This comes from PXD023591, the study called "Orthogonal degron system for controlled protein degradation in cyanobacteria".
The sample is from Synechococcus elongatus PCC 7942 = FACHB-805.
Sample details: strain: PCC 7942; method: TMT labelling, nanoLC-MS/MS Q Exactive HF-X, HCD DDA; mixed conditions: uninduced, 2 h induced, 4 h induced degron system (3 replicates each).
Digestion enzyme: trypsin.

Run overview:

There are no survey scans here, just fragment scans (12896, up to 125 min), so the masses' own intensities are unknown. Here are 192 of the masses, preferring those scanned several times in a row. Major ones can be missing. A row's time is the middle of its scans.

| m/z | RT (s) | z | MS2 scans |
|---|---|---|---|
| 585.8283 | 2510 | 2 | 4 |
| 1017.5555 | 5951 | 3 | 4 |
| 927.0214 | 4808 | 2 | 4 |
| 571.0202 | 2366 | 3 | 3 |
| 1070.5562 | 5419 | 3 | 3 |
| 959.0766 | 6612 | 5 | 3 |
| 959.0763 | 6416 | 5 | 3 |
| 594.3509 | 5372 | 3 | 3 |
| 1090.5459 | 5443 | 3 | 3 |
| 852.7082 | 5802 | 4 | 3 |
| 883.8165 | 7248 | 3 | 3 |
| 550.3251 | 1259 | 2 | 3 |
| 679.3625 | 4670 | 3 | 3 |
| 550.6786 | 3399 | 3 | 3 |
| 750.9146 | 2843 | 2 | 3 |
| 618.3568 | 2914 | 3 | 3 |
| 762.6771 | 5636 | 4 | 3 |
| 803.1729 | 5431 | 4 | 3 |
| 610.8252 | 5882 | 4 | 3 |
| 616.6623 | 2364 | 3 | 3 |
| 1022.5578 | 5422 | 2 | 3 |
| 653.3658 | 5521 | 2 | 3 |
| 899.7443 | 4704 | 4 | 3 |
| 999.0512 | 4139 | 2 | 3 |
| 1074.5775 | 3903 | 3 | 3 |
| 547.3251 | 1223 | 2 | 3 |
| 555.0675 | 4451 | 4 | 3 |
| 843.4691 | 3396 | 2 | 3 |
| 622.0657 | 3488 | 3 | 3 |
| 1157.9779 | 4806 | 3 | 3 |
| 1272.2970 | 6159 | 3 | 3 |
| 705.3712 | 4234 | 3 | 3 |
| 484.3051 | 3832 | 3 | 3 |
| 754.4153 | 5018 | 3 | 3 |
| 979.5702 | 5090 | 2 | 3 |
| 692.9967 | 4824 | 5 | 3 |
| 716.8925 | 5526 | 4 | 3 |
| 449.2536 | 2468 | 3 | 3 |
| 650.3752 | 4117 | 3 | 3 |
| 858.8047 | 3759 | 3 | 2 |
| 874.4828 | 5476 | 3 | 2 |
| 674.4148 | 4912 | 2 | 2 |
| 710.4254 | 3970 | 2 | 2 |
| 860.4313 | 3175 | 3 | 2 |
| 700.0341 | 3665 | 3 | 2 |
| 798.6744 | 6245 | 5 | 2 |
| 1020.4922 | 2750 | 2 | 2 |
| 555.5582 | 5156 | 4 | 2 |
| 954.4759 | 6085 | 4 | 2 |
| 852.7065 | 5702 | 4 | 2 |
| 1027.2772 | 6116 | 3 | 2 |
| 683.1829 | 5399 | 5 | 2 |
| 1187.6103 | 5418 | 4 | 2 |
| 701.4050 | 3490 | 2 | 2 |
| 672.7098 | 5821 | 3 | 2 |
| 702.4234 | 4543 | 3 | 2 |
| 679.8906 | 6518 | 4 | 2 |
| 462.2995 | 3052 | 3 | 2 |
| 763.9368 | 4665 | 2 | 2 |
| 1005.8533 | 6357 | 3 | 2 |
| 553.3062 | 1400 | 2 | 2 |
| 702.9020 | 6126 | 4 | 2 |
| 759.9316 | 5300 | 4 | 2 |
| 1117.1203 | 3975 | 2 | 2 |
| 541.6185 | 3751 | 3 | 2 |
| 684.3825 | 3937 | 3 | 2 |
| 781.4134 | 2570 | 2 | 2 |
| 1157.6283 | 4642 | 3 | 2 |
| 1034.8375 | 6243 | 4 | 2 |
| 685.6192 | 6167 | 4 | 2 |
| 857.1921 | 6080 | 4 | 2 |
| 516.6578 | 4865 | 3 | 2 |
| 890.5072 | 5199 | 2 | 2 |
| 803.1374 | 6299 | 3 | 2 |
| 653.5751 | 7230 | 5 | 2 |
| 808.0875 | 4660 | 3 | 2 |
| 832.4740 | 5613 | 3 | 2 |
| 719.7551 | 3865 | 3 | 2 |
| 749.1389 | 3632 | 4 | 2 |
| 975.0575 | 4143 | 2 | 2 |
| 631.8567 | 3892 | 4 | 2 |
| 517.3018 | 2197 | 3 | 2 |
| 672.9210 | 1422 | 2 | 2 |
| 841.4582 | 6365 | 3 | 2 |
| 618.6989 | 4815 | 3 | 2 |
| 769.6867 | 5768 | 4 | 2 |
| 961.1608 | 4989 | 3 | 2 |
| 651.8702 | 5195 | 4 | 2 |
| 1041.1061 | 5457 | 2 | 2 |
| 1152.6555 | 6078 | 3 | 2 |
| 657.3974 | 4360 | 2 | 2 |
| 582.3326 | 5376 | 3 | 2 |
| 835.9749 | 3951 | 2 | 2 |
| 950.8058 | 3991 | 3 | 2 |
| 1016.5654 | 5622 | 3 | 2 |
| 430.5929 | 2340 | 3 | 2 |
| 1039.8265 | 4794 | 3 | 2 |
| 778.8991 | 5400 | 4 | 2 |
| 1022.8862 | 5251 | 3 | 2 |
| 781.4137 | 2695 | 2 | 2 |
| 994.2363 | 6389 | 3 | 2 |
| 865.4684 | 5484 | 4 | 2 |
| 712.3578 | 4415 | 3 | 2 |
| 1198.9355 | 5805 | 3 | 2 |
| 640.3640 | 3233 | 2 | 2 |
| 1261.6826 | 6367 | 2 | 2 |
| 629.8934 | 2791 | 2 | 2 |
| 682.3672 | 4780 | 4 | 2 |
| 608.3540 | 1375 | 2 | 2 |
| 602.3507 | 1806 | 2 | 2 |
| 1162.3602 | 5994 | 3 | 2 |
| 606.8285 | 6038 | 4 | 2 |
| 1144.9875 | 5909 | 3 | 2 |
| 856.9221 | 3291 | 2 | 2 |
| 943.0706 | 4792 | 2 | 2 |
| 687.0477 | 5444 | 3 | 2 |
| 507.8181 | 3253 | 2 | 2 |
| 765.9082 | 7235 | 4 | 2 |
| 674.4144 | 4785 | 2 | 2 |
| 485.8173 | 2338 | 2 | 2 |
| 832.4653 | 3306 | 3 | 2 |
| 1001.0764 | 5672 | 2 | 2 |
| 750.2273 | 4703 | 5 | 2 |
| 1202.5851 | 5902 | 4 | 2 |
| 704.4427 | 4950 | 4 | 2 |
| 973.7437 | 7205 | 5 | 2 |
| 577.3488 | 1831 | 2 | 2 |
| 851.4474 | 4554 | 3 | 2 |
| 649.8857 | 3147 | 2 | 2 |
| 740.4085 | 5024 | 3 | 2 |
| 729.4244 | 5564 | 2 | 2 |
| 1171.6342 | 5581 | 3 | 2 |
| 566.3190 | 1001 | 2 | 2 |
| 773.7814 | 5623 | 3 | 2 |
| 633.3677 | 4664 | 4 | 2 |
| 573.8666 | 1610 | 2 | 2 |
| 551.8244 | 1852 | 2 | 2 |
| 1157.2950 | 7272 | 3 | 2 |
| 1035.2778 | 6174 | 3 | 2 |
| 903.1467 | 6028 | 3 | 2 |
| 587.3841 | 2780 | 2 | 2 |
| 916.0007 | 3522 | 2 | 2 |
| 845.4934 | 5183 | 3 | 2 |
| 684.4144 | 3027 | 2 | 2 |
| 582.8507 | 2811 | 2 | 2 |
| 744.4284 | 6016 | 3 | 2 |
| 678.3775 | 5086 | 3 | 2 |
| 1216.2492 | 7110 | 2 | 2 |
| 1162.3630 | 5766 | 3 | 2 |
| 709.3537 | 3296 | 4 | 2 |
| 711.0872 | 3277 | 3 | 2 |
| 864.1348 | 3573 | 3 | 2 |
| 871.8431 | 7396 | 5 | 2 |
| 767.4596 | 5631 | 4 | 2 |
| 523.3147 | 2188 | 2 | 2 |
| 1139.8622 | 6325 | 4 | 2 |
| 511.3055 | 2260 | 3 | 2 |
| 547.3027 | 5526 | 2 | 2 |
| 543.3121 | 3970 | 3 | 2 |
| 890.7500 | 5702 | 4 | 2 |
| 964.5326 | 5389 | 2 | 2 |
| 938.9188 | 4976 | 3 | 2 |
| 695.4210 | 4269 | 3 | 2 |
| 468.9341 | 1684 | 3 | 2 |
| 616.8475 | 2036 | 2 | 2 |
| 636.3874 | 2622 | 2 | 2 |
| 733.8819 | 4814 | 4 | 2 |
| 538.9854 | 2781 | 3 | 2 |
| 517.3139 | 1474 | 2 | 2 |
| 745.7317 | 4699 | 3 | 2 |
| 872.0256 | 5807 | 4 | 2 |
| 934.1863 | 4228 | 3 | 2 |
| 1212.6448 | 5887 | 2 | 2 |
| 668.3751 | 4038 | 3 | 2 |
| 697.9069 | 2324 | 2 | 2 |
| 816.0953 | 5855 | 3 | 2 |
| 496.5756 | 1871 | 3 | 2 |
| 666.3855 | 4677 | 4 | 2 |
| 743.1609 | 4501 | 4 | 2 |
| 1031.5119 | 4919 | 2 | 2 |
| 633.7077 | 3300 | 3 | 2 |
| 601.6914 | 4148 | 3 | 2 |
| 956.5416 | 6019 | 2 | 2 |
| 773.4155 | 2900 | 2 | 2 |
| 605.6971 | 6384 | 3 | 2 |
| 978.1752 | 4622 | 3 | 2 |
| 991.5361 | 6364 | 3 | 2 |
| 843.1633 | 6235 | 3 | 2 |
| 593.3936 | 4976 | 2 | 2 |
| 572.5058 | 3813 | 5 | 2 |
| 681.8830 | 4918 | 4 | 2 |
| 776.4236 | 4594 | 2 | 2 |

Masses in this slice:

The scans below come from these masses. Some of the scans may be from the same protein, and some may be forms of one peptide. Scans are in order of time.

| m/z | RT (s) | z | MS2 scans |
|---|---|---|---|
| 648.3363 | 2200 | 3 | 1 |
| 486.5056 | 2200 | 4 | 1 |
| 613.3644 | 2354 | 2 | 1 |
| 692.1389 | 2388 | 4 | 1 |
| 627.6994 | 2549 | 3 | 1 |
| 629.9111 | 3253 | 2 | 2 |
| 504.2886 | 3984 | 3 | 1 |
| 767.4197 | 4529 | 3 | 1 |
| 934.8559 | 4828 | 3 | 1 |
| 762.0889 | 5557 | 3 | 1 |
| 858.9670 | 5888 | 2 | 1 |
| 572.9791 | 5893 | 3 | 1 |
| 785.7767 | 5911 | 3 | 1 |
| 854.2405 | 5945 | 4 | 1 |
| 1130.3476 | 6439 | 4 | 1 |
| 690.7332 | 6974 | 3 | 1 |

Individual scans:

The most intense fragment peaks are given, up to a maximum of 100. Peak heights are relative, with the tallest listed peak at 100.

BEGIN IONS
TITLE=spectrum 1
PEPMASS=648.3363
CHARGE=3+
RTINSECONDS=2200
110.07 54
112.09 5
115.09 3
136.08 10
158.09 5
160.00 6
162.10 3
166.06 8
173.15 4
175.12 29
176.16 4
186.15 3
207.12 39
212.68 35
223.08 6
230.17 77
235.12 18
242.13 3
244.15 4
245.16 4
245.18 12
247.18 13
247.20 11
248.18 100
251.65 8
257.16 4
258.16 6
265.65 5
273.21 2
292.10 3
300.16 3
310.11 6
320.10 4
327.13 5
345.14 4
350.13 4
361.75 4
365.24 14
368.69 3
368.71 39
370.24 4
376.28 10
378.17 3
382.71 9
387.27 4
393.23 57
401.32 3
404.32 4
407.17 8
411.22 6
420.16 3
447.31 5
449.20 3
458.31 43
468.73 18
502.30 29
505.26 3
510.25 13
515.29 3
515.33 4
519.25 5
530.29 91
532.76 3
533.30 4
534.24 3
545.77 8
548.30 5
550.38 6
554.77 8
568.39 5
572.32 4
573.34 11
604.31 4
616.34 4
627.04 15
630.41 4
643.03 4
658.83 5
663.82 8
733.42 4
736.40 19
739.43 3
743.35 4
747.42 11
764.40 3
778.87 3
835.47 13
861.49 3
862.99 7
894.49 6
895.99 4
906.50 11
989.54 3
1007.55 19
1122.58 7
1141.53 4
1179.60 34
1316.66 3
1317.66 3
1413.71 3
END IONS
Sequences that fit:
* [TMT6plex]-YHPHGDTAVYDALVR, probability 99%
Peaks accounted for:
110.07 → immonium H
112.09 → immonium R-NH3
136.08 → immonium Y
158.09 → y1-NH3
175.12 → y1
207.12 → internal-HP-CO
230.17 → intact tag
235.12 → internal-HP
257.16 → y2-NH3
265.65 → b2(2+)
300.16 → internal-DAL
310.11 → internal-HGD
345.14 → internal-GDTA
350.13 → internal-YDA
365.24 → a1
370.24 → y3-NH3
378.17 → internal-VYD
382.71 → b4(2+)
387.27 → y3
393.23 → b1
407.17 → internal-PHGD
411.22 → b5(2+)
449.20 → internal-AVYD
458.31 → y4
468.73 → b6(2+)
502.30 → a2
510.25 → b7-H2O(2+)
519.25 → b7(2+)
530.29 → b2
545.77 → b8-H2O(2+)
554.77 → b8(2+)
573.34 → y5
604.31 → b9(2+)
658.83 → y12(2+)
736.40 → y6
743.35 → b11(2+)
764.40 → b4
778.87 → b12(2+)
835.47 → y7
906.50 → y8
989.54 → y9-H2O
1007.55 → y9
1122.58 → y10
1179.60 → y11
1316.66 → y12
1317.66 → y12 iso1
1413.71 → y13

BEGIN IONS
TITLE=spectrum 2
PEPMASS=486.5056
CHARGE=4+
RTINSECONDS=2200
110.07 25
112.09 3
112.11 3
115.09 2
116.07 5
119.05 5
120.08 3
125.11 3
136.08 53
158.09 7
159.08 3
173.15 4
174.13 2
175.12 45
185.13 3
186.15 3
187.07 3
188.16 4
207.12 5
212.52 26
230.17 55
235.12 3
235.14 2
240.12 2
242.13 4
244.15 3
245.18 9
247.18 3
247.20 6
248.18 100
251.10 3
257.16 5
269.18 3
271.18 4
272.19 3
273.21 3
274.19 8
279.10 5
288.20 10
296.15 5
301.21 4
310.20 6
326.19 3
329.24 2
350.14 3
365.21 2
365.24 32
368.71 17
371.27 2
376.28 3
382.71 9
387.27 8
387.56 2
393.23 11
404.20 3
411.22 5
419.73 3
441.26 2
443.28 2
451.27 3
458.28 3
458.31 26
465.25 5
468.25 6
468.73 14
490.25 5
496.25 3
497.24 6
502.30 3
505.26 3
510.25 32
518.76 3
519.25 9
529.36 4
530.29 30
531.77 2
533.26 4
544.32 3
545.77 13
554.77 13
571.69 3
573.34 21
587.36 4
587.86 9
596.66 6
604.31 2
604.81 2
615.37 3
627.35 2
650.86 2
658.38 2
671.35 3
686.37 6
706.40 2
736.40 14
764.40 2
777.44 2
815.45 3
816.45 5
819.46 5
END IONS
Same neutral mass as scan 1, at another charge and at about the same time. Shared peaks include scan 1's b7(2+), b8(2+), b9(2+), y1, y3, y4, y5 and y6.
Sequences that fit:
* [TMT6plex]-YHPHGDTAVYDALVR, probability 99%
Peaks accounted for:
110.07 → immonium H
112.09 → immonium R-NH3
136.08 → immonium Y
158.09 → y1-NH3
159.08 → internal-DA-CO
175.12 → y1
185.13 → internal-AL
187.07 → internal-DA
207.12 → internal-HP-CO
230.17 → intact tag
235.12 → internal-HP
251.10 → internal-YD-CO
257.16 → y2-NH3
274.19 → y2
279.10 → internal-YD
350.14 → internal-YDA
365.24 → a1
382.71 → b4(2+)
387.27 → y3
393.23 → b1
411.22 → b5(2+)
458.31 → y4
468.73 → b6(2+)
502.30 → a2
510.25 → b7-H2O(2+)
519.25 → b7(2+)
530.29 → b2
545.77 → b8-H2O(2+)
554.77 → b8(2+)
573.34 → y5
604.31 → b9(2+)
604.81 → b9(2+) iso1
627.35 → b3
736.40 → y6
764.40 → b4

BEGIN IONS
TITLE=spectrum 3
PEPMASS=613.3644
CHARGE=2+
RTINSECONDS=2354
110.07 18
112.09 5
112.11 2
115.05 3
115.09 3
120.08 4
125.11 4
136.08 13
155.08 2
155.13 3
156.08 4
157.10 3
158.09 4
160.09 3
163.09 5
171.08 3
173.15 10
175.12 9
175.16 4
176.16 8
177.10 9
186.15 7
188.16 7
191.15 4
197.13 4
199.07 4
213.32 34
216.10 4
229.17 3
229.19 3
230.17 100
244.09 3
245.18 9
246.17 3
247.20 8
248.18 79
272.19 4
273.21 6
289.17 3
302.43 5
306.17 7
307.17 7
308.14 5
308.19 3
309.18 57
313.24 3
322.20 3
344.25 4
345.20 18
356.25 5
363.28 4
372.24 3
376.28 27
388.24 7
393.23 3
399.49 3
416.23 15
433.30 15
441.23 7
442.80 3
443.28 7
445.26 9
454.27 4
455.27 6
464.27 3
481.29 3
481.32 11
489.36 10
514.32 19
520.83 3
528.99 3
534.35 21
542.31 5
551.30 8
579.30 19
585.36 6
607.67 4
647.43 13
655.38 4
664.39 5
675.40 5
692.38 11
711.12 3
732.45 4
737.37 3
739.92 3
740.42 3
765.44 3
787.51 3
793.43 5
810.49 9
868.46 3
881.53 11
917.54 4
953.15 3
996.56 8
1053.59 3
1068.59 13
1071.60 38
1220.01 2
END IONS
Sequences that fit:
* [TMT6plex]-DAYLTGK[TMT6plex], probability 99%
Peaks accounted for:
136.08 → immonium Y
230.17 → intact tag
345.20 → b1
376.28 → y1
388.24 → a2
416.23 → b2
433.30 → y2
534.35 → y3
551.30 → a3
579.30 → b3
647.43 → y4
664.39 → a4
692.38 → b4
765.44 → a5
793.43 → b5
810.49 → y5
881.53 → y6

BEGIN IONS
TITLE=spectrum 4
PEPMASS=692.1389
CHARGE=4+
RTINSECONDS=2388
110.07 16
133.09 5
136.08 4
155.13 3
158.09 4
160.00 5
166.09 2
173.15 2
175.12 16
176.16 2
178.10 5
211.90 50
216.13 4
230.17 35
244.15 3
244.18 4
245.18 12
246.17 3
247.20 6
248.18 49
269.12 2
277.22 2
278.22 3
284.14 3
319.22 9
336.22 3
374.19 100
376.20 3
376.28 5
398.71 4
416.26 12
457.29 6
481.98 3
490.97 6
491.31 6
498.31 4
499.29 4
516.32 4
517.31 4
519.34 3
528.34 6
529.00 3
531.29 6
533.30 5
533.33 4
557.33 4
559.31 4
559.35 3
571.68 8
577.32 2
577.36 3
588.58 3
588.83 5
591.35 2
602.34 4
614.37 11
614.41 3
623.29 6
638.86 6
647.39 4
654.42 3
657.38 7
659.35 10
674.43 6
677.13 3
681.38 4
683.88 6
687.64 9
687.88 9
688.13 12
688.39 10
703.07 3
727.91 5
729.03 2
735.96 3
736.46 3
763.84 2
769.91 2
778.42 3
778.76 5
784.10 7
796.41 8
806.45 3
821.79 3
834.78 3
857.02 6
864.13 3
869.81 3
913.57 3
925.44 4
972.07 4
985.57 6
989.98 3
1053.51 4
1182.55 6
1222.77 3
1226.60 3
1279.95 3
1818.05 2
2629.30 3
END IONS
Sequences that fit:
* [TMT6plex]-RLTALEAEK[TMT6plex]IEQEHQDLQR, probability 99%
Peaks accounted for:
110.07 → immonium H
158.09 → y1-NH3
175.12 → y1
230.17 → intact tag
336.22 → b4(2+)
398.71 → y6(2+)
416.26 → y3
457.29 → b6(2+)
490.97 → b9(3+)
491.31 → b9(3+) iso1
531.29 → y4
557.33 → b8(2+)
571.68 → b11(3+)
614.37 → b12(3+)
654.42 → b4-NH3
657.38 → b13(3+)
659.35 → y5
687.64 → prec-H2O(4+)
687.88 → prec-NH3(4+)
688.13 → prec-NH3(4+) iso1
688.39 → prec-NH3(4+) iso2
703.07 → b14(3+)
735.96 → b9(2+)
736.46 → b9(2+) iso1
784.10 → b16(3+)
796.41 → y6
821.79 → b17(3+)
857.02 → b11(2+)
913.57 → b6
925.44 → y7
985.57 → b13(2+)
1053.51 → y8
1182.55 → y9

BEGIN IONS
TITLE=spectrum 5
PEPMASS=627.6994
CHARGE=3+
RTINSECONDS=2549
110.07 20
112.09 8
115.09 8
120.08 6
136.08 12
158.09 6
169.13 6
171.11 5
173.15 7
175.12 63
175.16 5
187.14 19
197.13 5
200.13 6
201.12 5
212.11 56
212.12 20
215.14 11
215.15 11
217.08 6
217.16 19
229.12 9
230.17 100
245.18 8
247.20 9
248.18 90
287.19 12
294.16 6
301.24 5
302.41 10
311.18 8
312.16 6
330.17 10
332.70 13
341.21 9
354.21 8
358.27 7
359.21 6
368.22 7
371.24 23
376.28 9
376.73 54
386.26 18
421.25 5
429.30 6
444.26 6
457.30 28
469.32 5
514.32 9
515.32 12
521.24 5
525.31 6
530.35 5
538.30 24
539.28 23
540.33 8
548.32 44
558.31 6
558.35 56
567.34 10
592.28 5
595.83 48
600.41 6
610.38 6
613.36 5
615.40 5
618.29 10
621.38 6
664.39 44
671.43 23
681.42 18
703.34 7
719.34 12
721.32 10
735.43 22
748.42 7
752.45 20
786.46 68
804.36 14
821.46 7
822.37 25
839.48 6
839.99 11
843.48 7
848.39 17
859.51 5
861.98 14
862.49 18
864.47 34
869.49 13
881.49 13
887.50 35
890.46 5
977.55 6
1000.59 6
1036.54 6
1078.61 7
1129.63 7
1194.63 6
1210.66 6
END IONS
Sequences that fit:
* [TMT6plex]-GVATIDTIEAPGRPVR, probability 99%
Peaks accounted for:
112.09 → immonium R-NH3
158.09 → y1-NH3
169.13 → internal-PV-CO
171.11 → internal-VA
175.12 → y1
187.14 → internal-TI-CO
197.13 → internal-PV
201.12 → internal-ID-CO
215.14 → internal-TI
217.08 → internal-DT
229.12 → internal-ID
230.17 → intact tag
287.19 → b1
311.18 → internal-PGR
312.16 → internal-TID-H2O
330.17 → internal-TID
332.70 → y6-NH3(2+)
341.21 → y6(2+)
354.21 → y3-NH3
358.27 → a2
368.22 → y7-NH3(2+)
371.24 → y3
376.73 → y7(2+)
386.26 → b2
429.30 → a3
457.30 → b3
530.35 → a4
540.33 → b4-H2O
548.32 → y10(2+)
558.35 → b4
567.34 → y5-NH3
664.39 → y6-NH3
671.43 → b5
681.42 → y6
735.43 → y7-NH3
748.42 → y14(2+)
752.45 → y7
786.46 → b6
859.51 → a7
864.47 → y8-NH3
869.49 → b7-H2O
881.49 → y8
887.50 → b7
977.55 → y9-NH3
1000.59 → b8
1078.61 → y10-NH3
1129.63 → b9
1210.66 → y11

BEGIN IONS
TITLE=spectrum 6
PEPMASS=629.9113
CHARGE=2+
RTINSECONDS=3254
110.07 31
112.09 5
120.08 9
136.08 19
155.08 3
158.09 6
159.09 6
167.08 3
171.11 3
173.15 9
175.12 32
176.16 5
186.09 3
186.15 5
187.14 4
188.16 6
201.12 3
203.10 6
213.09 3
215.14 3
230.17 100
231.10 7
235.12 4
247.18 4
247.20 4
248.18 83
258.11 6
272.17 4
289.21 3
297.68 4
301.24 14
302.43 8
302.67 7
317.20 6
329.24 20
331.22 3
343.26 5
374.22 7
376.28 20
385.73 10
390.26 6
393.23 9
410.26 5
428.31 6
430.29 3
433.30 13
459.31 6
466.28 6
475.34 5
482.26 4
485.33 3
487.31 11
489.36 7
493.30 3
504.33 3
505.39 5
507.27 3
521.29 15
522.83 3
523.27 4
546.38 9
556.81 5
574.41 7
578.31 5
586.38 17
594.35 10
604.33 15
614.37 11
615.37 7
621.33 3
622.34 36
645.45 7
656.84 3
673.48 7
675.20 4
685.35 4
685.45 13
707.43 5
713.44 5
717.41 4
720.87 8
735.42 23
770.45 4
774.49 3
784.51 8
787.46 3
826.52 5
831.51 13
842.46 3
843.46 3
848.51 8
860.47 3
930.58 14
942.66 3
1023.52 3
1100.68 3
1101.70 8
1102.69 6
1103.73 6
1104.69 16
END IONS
Sequences that fit:
* [TMT6plex]-VVGEVLGK[TMT6plex], probability 99%
Peaks accounted for:
230.17 → intact tag
301.24 → a1
329.24 → b1
376.28 → y1
428.31 → b2
433.30 → y2
485.33 → b3
546.38 → y3
586.38 → a4
614.37 → b4
645.45 → y4
685.45 → a5
713.44 → b5
774.49 → y5
826.52 → b6
831.51 → y6
930.58 → y7

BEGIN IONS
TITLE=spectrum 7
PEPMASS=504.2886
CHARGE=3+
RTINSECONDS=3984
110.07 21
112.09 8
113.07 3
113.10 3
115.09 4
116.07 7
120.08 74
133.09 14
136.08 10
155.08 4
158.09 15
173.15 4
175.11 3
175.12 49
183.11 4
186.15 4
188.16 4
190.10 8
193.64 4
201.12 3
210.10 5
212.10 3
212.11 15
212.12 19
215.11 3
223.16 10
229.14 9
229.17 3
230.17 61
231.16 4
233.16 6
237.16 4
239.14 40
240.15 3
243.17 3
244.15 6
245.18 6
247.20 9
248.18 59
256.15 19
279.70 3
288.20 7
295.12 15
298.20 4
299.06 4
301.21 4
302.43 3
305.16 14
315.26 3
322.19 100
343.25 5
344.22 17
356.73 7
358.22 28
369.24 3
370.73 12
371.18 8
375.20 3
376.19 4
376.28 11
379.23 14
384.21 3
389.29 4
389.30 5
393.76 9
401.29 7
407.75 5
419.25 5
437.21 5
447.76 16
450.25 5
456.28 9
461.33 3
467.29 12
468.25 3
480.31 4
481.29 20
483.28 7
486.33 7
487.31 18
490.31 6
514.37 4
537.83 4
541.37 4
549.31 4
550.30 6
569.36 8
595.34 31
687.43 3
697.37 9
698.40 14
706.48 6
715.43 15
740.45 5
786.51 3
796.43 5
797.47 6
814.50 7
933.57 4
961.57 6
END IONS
Sequences that fit:
* [TMT6plex]-RSLEVFLDFR, probability 99%
Peaks accounted for:
112.09 → immonium R-NH3
120.08 → immonium F
158.09 → y1-NH3
175.12 → y1
183.11 → internal-SL-H2O
193.64 → b1(2+)
201.12 → internal-SL
210.10 → y3-H2O(2+)
230.17 → intact tag
237.16 → b2(2+)
305.16 → y2-NH3
322.19 → y2
358.22 → b4(2+)
376.19 → internal-EVF
407.75 → b5(2+)
437.21 → y3
456.28 → b2-NH3
481.29 → b6(2+)
537.83 → b7(2+)
550.30 → y4
569.36 → b3-NH3
595.34 → b8(2+)
687.43 → a4
697.37 → y5
698.40 → b4-NH3
715.43 → b4
786.51 → a5
796.43 → y6
797.47 → b5-NH3
814.50 → b5
933.57 → a6
961.57 → b6

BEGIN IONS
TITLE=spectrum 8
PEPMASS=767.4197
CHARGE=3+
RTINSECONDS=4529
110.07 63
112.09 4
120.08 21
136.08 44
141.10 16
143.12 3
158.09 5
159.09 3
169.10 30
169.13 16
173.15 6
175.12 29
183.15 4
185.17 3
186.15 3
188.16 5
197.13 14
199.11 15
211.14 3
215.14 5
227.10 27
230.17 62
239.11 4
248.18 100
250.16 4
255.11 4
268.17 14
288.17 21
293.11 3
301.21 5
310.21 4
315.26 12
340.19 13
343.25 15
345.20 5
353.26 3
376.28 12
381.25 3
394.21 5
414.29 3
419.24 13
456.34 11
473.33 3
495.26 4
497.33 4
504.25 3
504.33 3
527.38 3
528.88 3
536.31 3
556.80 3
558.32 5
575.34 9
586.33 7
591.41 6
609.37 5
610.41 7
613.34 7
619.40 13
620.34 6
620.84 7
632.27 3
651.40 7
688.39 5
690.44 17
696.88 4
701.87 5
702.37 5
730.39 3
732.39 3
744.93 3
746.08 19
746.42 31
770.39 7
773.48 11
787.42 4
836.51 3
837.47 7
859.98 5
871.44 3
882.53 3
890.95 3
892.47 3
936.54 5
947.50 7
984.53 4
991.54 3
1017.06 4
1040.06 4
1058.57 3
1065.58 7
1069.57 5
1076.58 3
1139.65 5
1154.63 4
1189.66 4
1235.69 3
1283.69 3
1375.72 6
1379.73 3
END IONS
Sequences that fit:
* [TMT6plex]-ILYAM[Oxidation]YELGLTPDRPFR, probability 99%
Peaks accounted for:
112.09 → immonium R-NH3
120.08 → immonium F
136.08 → immonium Y
158.09 → y1-NH3
175.12 → y1
230.17 → intact tag
288.17 → y4(2+)
315.26 → a1
343.25 → b1
394.21 → y6(2+)
419.24 → y3
456.34 → b2
558.32 → y4-NH3
575.34 → y4
586.33 → y10(2+)
591.41 → a3
619.40 → b3
690.44 → b4
732.39 → y12(2+)
746.08 → prec-CH4SO(3+)
746.42 → prec-CH4SO(3+) iso1
770.39 → y6-NH3
773.48 → b5-CH4SO
787.42 → y6
837.47 → b5
871.44 → y7-NH3
936.54 → b6-CH4SO
984.53 → y8-NH3
1058.57 → y9
1065.58 → b7-CH4SO
1154.63 → y10-NH3
1235.69 → b9-CH4SO

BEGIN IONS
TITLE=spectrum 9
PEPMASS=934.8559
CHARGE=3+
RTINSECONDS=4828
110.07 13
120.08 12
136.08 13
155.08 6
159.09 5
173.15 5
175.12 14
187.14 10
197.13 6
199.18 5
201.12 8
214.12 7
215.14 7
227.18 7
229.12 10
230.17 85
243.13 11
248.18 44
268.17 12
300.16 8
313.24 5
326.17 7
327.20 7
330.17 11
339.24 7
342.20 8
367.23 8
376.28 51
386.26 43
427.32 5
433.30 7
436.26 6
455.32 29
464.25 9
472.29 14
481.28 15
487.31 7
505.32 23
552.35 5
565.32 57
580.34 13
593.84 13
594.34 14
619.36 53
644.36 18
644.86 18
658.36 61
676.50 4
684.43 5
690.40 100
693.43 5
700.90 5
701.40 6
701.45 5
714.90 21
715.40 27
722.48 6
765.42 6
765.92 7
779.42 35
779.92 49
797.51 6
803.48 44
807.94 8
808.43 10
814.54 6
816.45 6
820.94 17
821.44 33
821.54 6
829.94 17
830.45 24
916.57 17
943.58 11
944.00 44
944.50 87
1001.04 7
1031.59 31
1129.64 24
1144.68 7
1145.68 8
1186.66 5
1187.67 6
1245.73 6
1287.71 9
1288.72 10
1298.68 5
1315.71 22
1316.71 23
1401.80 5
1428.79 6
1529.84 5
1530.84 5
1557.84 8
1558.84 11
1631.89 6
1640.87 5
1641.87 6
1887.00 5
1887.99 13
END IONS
Sequences that fit:
* [TMT6plex]-RTTLLEADGELETIDLIANEK[TMT6plex], probability 99%
Peaks accounted for:
187.14 → internal-TL-CO
197.13 → internal-TL-H2O
199.18 → internal-LL-CO
201.12 → internal-ID-CO
215.14 → internal-TL
227.18 → internal-LL
229.12 → internal-ID
230.17 → intact tag
243.13 → internal-LE
300.16 → internal-GEL
330.17 → internal-TID
342.20 → internal-IDL
376.28 → y1
472.29 → b6(2+)
487.31 → y2-H2O
505.32 → y2
565.32 → b8(2+)
593.84 → b9(2+)
594.34 → b9(2+) iso1
619.36 → y3
658.36 → b10(2+)
684.43 → b4-NH3
690.40 → y4
701.45 → b4
714.90 → b11(2+)
715.40 → b11(2+) iso1
779.42 → b12(2+)
779.92 → b12(2+) iso1
797.51 → b5-NH3
803.48 → y5
814.54 → b5
820.94 → b13-H2O(2+)
821.44 → b13-H2O(2+) iso1
829.94 → b13(2+)
830.45 → b13(2+) iso1
916.57 → y6
943.58 → b6
944.00 → b15(2+)
944.50 → b15(2+) iso1
1031.59 → y7
1129.64 → b8
1144.68 → y8
1145.68 → y8 iso1
1186.66 → b9
1187.67 → b9 iso1
1245.73 → y9
1287.71 → a10
1288.72 → a10 iso1
1298.68 → b10-NH3
1315.71 → b10
1316.71 → b10 iso1
1428.79 → b11
1529.84 → a12
1530.84 → a12 iso1
1557.84 → b12
1558.84 → b12 iso1
1640.87 → b13-H2O
1641.87 → b13-H2O iso1
1887.00 → b15

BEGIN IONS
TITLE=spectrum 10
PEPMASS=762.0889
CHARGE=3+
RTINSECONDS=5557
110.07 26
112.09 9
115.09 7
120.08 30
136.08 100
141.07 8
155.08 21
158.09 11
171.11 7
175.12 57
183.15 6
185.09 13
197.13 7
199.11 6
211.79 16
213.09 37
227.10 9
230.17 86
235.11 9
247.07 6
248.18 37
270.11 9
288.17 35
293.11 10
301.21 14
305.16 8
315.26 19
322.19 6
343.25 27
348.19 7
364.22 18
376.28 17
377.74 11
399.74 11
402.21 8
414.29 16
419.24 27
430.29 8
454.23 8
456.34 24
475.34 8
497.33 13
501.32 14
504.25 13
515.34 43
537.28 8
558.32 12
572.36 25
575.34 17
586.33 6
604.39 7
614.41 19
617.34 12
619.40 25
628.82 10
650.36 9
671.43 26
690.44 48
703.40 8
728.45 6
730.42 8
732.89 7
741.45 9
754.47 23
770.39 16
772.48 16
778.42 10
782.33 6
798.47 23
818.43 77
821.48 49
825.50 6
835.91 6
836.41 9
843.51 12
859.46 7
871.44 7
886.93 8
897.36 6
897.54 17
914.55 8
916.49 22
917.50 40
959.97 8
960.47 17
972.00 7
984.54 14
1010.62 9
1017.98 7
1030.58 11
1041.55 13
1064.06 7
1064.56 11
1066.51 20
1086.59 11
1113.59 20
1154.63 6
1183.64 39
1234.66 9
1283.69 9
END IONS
Compared with scan 8, this peptide measures about 15.99 Da lighter. The peaks in common include scan 8's b2, b3, b4, y1, y3, y4, y4(2+) and y10(2+). Shifted by that mass: scan 8's b5 to 821.48.
Sequences that fit:
* [TMT6plex]-ILYAMYELGLTPDRPFR, probability 99%
Peaks accounted for:
112.09 → immonium R-NH3
120.08 → immonium F
136.08 → immonium Y
158.09 → y1-NH3
175.12 → y1
230.17 → intact tag
288.17 → y4(2+)
305.16 → y2-NH3
315.26 → a1
322.19 → y2
343.25 → b1
348.19 → internal-LYA
402.21 → y3-NH3
419.24 → y3
456.34 → b2
558.32 → y4-NH3
575.34 → y4
586.33 → y10(2+)
619.40 → b3
690.44 → b4
770.39 → y6-NH3
821.48 → b5
871.44 → y7-NH3
984.54 → b6
1041.55 → y9-NH3
1113.59 → b7
1154.63 → y10-NH3
1283.69 → b9

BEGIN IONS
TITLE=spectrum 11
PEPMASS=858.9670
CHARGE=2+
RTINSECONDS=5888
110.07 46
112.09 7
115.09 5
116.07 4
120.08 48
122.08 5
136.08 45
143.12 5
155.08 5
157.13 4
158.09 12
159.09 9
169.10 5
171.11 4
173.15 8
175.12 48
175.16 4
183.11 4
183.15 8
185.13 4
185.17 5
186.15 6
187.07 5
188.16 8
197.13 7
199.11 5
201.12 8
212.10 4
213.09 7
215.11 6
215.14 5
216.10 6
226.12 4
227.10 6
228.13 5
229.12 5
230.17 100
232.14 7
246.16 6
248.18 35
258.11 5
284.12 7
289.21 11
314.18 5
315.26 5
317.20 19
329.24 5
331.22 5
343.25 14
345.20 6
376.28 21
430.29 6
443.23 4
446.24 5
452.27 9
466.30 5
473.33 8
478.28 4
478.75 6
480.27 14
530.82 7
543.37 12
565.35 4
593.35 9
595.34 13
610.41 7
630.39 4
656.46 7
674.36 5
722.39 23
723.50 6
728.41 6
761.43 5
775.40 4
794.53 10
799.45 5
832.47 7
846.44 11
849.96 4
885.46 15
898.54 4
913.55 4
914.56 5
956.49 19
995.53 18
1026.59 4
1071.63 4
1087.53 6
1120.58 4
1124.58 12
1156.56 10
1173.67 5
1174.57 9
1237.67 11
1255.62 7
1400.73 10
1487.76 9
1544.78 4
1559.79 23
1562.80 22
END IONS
Sequences that fit:
* [TMT6plex]-SYLEYAMSVIVGR, probability 99%
Peaks accounted for:
112.09 → immonium R-NH3
136.08 → immonium Y
158.09 → y1-NH3
175.12 → y1
215.11 → y2-NH3
230.17 → intact tag
232.14 → y2
289.21 → a1
314.18 → y3-NH3
317.20 → b1
452.27 → a2
480.27 → b2
565.35 → a3
593.35 → b3
630.39 → y6
722.39 → b4
761.43 → y7
832.47 → y8
849.96 → prec-H2O(2+)
885.46 → b5
956.49 → b6
995.53 → y9
1087.53 → b7
1124.58 → y10
1156.56 → b8-H2O
1174.57 → b8
1237.67 → y11
1255.62 → b9-H2O
1400.73 → y12

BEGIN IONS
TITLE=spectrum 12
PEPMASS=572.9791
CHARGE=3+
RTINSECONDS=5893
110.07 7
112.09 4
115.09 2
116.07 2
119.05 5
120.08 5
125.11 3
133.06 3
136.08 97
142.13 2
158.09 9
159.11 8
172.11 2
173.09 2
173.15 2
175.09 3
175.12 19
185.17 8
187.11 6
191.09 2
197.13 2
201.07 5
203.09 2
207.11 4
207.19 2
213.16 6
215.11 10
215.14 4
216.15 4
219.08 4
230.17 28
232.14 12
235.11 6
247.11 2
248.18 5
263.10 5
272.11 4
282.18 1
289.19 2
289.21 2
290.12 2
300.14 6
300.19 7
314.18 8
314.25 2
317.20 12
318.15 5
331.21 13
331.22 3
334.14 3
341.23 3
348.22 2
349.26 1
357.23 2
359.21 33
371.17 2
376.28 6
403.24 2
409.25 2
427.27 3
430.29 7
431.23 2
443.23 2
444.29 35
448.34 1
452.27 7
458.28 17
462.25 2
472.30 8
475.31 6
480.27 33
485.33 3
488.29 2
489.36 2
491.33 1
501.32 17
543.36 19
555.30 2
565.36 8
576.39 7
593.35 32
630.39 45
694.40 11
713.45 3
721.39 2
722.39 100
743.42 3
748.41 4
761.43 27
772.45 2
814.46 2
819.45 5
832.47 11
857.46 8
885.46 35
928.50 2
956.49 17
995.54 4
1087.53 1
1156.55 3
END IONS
The same neutral mass as scan 11, at another charge and at about the same time. Shared peaks include scan 11's b6, b7, y1, y2, y6, y7, y8 and y9.
Sequences that fit:
* [TMT6plex]-SYLEYAMSVIVGR, probability 99%
Peaks accounted for:
112.09 → immonium R-NH3
136.08 → immonium Y
158.09 → y1-NH3
159.11 → internal-SV-CO
175.09 → internal-AM-CO
175.12 → y1
185.17 → internal-VI-CO
187.11 → internal-SV
191.09 → internal-MS-CO
201.07 → internal-MS-H2O
203.09 → internal-AM
207.11 → internal-YA-CO
213.16 → internal-VI
215.11 → y2-NH3
219.08 → internal-MS
230.17 → intact tag
232.14 → y2
235.11 → internal-YA
272.11 → internal-AMS-H2O
282.18 → internal-SVI-H2O
289.21 → a1
290.12 → internal-AMS
300.14 → internal-MSV-H2O
300.19 → internal-SVI
314.18 → y3-NH3
317.20 → b1
318.15 → internal-MSV
331.21 → y3
427.27 → y4-NH3
431.23 → internal-MSVI
444.29 → y4
452.27 → a2
462.25 → b2-H2O
480.27 → b2
543.36 → y5
565.36 → a3
593.35 → b3
630.39 → y6
694.40 → a4
722.39 → b4
743.42 → y7-H2O
761.43 → y7
814.46 → y8-H2O
832.47 → y8
857.46 → a5
885.46 → b5
928.50 → a6
956.49 → b6
995.54 → y9
1087.53 → b7
1156.55 → b8-H2O

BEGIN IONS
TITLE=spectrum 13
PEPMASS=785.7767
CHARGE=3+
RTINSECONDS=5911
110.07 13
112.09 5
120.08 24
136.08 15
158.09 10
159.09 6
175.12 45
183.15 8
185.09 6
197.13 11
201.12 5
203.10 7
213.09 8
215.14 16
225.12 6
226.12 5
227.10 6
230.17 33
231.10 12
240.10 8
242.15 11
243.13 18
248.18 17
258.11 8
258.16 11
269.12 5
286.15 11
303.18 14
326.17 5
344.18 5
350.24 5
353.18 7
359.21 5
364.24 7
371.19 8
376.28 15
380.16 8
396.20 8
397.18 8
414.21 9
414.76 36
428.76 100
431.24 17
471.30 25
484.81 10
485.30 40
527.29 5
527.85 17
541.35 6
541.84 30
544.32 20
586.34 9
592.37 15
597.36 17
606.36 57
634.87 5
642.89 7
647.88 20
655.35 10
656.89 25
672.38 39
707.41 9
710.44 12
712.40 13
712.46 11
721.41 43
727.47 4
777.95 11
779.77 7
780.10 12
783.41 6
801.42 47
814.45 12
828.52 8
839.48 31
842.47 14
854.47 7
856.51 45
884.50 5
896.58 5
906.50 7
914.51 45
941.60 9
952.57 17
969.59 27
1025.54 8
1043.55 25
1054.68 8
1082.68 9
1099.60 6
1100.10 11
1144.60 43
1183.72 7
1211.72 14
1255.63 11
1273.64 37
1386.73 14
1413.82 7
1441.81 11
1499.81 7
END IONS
Sequences that fit:
* [TMT6plex]-ERVLEIIETELEQLQQR, probability 99%
Peaks accounted for:
112.09 → immonium R-NH3
158.09 → y1-NH3
175.12 → y1
203.10 → internal-ET-CO
213.09 → internal-ET-H2O
215.14 → internal-LE-CO
225.12 → internal-LE-H2O
230.17 → intact tag
231.10 → internal-ET
240.10 → internal-EQ-H2O
242.15 → internal-QL
243.13 → internal-LE
258.11 → internal-EQ
258.16 → b2(2+)
286.15 → y2-NH3
303.18 → y2
326.17 → internal-IET-H2O
344.18 → internal-IET
353.18 → internal-LEQ-H2O
359.21 → b1
364.24 → b4(2+)
371.19 → internal-LEQ
414.21 → y3-NH3
428.76 → b5(2+)
431.24 → y3
485.30 → b6(2+)
527.29 → y4-NH3
541.84 → b7(2+)
544.32 → y4
597.36 → b3-NH3
606.36 → b8(2+)
647.88 → b9-H2O(2+)
655.35 → y5-NH3
656.89 → b9(2+)
672.38 → y5
710.44 → b4-NH3
712.40 → b10-H2O(2+)
721.41 → b10(2+)
727.47 → b4
777.95 → b11(2+)
779.77 → prec-H2O(3+)
780.10 → prec-NH3(3+)
783.41 → y6-H2O
801.42 → y6
828.52 → a5
839.48 → b5-NH3
842.47 → b12(2+)
856.51 → b5
906.50 → b13(2+)
914.51 → y7
941.60 → a6
952.57 → b6-NH3
969.59 → b6
1025.54 → y8-H2O
1043.55 → y8
1054.68 → a7
1082.68 → b7
1144.60 → y9
1183.72 → a8
1211.72 → b8
1255.63 → y10-H2O
1273.64 → y10
1386.73 → y11
1413.82 → a10
1441.81 → b10
1499.81 → y12

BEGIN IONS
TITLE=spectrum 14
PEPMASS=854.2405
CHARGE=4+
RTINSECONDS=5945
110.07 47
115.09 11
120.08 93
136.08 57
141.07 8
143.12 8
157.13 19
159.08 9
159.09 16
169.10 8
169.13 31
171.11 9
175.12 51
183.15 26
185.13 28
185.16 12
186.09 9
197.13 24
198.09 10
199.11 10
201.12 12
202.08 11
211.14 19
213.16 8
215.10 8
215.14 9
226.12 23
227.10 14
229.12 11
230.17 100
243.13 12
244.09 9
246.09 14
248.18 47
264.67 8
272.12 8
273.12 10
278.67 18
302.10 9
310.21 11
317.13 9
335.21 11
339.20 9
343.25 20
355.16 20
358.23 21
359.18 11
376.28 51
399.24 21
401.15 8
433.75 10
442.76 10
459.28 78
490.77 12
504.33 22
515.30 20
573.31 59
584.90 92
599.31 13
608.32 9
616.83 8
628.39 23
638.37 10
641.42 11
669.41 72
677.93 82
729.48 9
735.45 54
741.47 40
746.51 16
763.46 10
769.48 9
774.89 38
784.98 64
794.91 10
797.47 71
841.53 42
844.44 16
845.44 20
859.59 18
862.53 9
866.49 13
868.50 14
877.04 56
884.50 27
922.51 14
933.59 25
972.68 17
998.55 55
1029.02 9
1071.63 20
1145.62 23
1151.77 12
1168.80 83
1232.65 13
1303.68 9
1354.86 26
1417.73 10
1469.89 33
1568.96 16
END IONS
Sequences that fit:
* [TMT6plex]-QTPLQSNFSANMLALVDGEPVLLTLK[TMT6plex]R, probability 99%
Peaks accounted for:
120.08 → immonium F
141.07 → internal-SA-H2O
157.13 → internal-LA-CO
159.08 → internal-SA
169.13 → internal-PV-CO
171.11 → internal-TP-CO
175.12 → y1
183.15 → internal-PL-CO
185.13 → internal-LA
185.16 → internal-LV-CO
186.09 → internal-AN
197.13 → internal-PV
199.11 → internal-TP
202.08 → internal-SN
211.14 → internal-PL
213.16 → internal-LV
215.10 → internal-VD
215.14 → internal-LT
227.10 → internal-EP
230.17 → intact tag
246.09 → internal-NM
272.12 → internal-VDG
273.12 → internal-SAN
302.10 → internal-DGE
310.21 → internal-PVL
317.13 → internal-ANM
339.20 → internal-PLQ
358.23 → b1
359.18 → internal-NML
459.28 → b2
584.90 → y8(2+)
641.42 → a4
669.41 → b4
677.93 → y10(2+)
729.48 → y4-NH3
735.45 → y11(2+)
746.51 → y4
769.48 → a5
784.98 → y12(2+)
797.47 → b5
841.53 → y13(2+)
859.59 → y5
866.49 → b6-H2O
877.04 → y14(2+)
884.50 → b6
933.59 → y15(2+)
972.68 → y6
998.55 → b7
1145.62 → b8
1151.77 → y8-NH3
1168.80 → y8
1232.65 → b9
1303.68 → b10
1354.86 → y10
1417.73 → b11
1469.89 → y11
1568.96 → y12

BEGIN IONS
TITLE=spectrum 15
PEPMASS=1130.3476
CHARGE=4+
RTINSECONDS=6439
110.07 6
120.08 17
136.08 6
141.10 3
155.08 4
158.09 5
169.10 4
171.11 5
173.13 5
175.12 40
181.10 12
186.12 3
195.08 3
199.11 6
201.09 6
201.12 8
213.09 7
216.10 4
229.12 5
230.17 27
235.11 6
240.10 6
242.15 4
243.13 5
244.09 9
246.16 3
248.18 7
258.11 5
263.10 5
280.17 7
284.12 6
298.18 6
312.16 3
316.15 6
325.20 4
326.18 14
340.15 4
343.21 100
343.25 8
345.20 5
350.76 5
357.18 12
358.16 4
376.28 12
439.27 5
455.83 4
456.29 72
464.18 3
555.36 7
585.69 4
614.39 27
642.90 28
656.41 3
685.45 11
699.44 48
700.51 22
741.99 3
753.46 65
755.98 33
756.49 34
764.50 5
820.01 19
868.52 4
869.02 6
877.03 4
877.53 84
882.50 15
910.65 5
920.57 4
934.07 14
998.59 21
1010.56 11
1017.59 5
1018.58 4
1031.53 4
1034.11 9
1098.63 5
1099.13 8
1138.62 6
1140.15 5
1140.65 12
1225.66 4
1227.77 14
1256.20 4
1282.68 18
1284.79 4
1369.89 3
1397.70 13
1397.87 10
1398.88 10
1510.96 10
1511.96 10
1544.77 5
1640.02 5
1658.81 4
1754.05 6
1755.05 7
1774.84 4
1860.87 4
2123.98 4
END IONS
Sequences that fit:
* [TMT6plex]-LK[TMT6plex]PLTTDGLLQDIEAETVDFSDNFDGSQQEPTVLPAR, probability 90%
Peaks accounted for:
120.08 → immonium F
141.10 → internal-PA-CO
158.09 → y1-NH3
169.10 → internal-PA
171.11 → internal-GL
173.13 → internal-TV-CO
175.12 → y1
181.10 → internal-PT-H2O
199.11 → internal-PT
201.09 → internal-EA
201.12 → internal-TV
216.10 → internal-SQ
229.12 → internal-DI
230.17 → intact tag
235.11 → internal-FS
240.10 → internal-QE-H2O
242.15 → internal-LQ
243.13 → internal-IE
244.09 → internal-QD
246.16 → y2
258.11 → internal-QE
263.10 → internal-DF
280.17 → internal-PTV-H2O
298.18 → internal-PTV
316.15 → internal-TVD
325.20 → y3-H2O
326.18 → y3-NH3
340.15 → internal-DIE-H2O
343.21 → y3
343.25 → b1
350.76 → b2(2+)
357.18 → internal-LQD
358.16 → internal-DIE
439.27 → y4-NH3
455.83 → b4(2+)
456.29 → y4
464.18 → internal-FSDN
555.36 → y5
614.39 → b7(2+)
642.90 → b8(2+)
656.41 → y6
699.44 → b9(2+)
700.51 → b2
753.46 → y7
755.98 → b10(2+)
756.49 → b10(2+) iso1
820.01 → b11(2+)
868.52 → b12-H2O(2+)
869.02 → b12-NH3(2+)
877.53 → b12(2+)
882.50 → y8
910.65 → b4
934.07 → b13(2+)
998.59 → b14(2+)
1010.56 → y9
1034.11 → b15(2+)
1098.63 → b16(2+)
1099.13 → b16(2+) iso1
1138.62 → y10
1140.15 → b17-H2O(2+)
1140.65 → b17-NH3(2+)
1225.66 → y11
1227.77 → b7
1256.20 → b19(2+)
1282.68 → y12
1284.79 → b8
1369.89 → a9
1397.70 → y13
1397.87 → b9
1398.88 → b9 iso1
1510.96 → b10
1511.96 → b10 iso1
1544.77 → y14
1658.81 → y15
1754.05 → b12
1755.05 → b12 iso1
1860.87 → y17

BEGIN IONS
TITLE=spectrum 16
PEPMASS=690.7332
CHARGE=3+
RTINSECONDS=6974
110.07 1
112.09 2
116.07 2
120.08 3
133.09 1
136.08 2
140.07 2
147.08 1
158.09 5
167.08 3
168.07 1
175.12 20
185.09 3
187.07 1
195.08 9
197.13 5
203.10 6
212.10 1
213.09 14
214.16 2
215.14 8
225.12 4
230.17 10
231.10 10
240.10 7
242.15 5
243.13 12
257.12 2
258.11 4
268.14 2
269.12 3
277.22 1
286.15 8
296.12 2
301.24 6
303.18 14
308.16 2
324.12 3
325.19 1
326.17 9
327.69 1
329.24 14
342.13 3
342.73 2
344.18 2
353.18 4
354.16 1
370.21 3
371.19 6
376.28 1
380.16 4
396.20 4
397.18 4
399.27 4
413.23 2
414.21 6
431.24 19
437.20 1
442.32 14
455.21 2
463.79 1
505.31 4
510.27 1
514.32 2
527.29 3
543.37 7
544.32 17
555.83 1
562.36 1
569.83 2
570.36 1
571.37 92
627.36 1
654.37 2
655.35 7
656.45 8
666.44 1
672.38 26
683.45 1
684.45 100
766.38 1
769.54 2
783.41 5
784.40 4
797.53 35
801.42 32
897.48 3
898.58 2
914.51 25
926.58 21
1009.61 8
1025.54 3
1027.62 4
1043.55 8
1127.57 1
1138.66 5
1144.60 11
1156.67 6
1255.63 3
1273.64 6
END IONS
Against scan 13, this peptide measures about 285.13 Da lighter. Recurring here: that scan's y3, y4, y5, y6, y7, y8, y9 and y10. Shifted by that mass: that scan's b5 to 571.37 (b3 here), b6 to 684.45 (b4 here), b7 to 797.53 (b5 here), b8 to 926.58 (b6 here), b10 to 1156.67 (b8 here).
Sequences that fit:
* [TMT6plex]-VLEIIETELEQLQQR, probability 90%
Peaks accounted for:
112.09 → immonium R-NH3
158.09 → y1-NH3
175.12 → y1
203.10 → internal-ET-CO
213.09 → internal-ET-H2O
214.16 → internal-QL-CO
215.14 → internal-LE-CO
225.12 → internal-LE-H2O
230.17 → intact tag
231.10 → internal-ET
240.10 → internal-EQ-H2O
242.15 → internal-QL
243.13 → internal-LE
257.12 → internal-QQ
258.11 → internal-EQ
286.15 → y2-NH3
301.24 → a1
303.18 → y2
326.17 → internal-IET-H2O
329.24 → b1
344.18 → internal-IET
353.18 → internal-LEQ-H2O
370.21 → internal-QLQ
371.19 → internal-LEQ
413.23 → y3-H2O
414.21 → y3-NH3
431.24 → y3
442.32 → b2
527.29 → y4-NH3
543.37 → a3
544.32 → y4
571.37 → b3
655.35 → y5-NH3
656.45 → a4
666.44 → b4-H2O
672.38 → y5
684.45 → b4
769.54 → a5
783.41 → y6-H2O
784.40 → y6-NH3
797.53 → b5
801.42 → y6
897.48 → y7-NH3
898.58 → a6
914.51 → y7
926.58 → b6
1009.61 → b7-H2O
1025.54 → y8-H2O
1027.62 → b7
1043.55 → y8
1127.57 → y9-NH3
1138.66 → b8-H2O
1144.60 → y9
1156.67 → b8
1255.63 → y10-H2O
1273.64 → y10

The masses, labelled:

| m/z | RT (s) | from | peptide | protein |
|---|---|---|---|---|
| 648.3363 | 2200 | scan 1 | [TMT6plex]-YHPHGDTAVYDALVR | gyrA |
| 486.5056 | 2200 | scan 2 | [TMT6plex]-YHPHGDTAVYDALVR | gyrA |
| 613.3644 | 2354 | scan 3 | [TMT6plex]-DAYLTGK[TMT6plex] | gyrA |
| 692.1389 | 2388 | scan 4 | [TMT6plex]-RLTALEAEK[TMT6plex]IEQEHQDLQR | gyrA |
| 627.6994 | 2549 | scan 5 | [TMT6plex]-GVATIDTIEAPGRPVR | gyrA |
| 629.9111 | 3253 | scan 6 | [TMT6plex]-VVGEVLGK[TMT6plex] | gyrA |
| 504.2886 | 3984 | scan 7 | [TMT6plex]-RSLEVFLDFR | gyrA |
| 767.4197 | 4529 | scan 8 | [TMT6plex]-ILYAM[Oxidation]YELGLTPDRPFR | gyrA |
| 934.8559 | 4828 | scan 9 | [TMT6plex]-RTTLLEADGELETIDLIANEK[TMT6plex] | gyrA |
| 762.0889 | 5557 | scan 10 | [TMT6plex]-ILYAMYELGLTPDRPFR | gyrA |
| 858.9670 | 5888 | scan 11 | [TMT6plex]-SYLEYAMSVIVGR | gyrA |
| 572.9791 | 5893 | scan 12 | [TMT6plex]-SYLEYAMSVIVGR | gyrA |
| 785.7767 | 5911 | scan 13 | [TMT6plex]-ERVLEIIETELEQLQQR | gyrA |
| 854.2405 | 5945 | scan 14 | [TMT6plex]-QTPLQSNFSANMLALVDGEPVLLTLK[TMT6plex]R | gyrA |
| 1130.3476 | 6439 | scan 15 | [TMT6plex]-LK[TMT6plex]PLTTDGLLQDIEAETVDFSDNFDGSQQEPTVLPAR | gyrA |
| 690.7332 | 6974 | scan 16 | [TMT6plex]-VLEIIETELEQLQQR | gyrA |

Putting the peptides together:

- Scans 1, 2, 3, 4, 5, 6, 7, 8, 9, 10, 11, 12, 13, 14, 15 and 16: 13 peptides of DNA gyrase subunit A (gyrA, Q31RN3). These scans cover residues 19-31, 47-63, 68-90, 126-162, 231-237, 244-259, 326-361, 434-452, 465-481 and 487-507 of its 856 residues.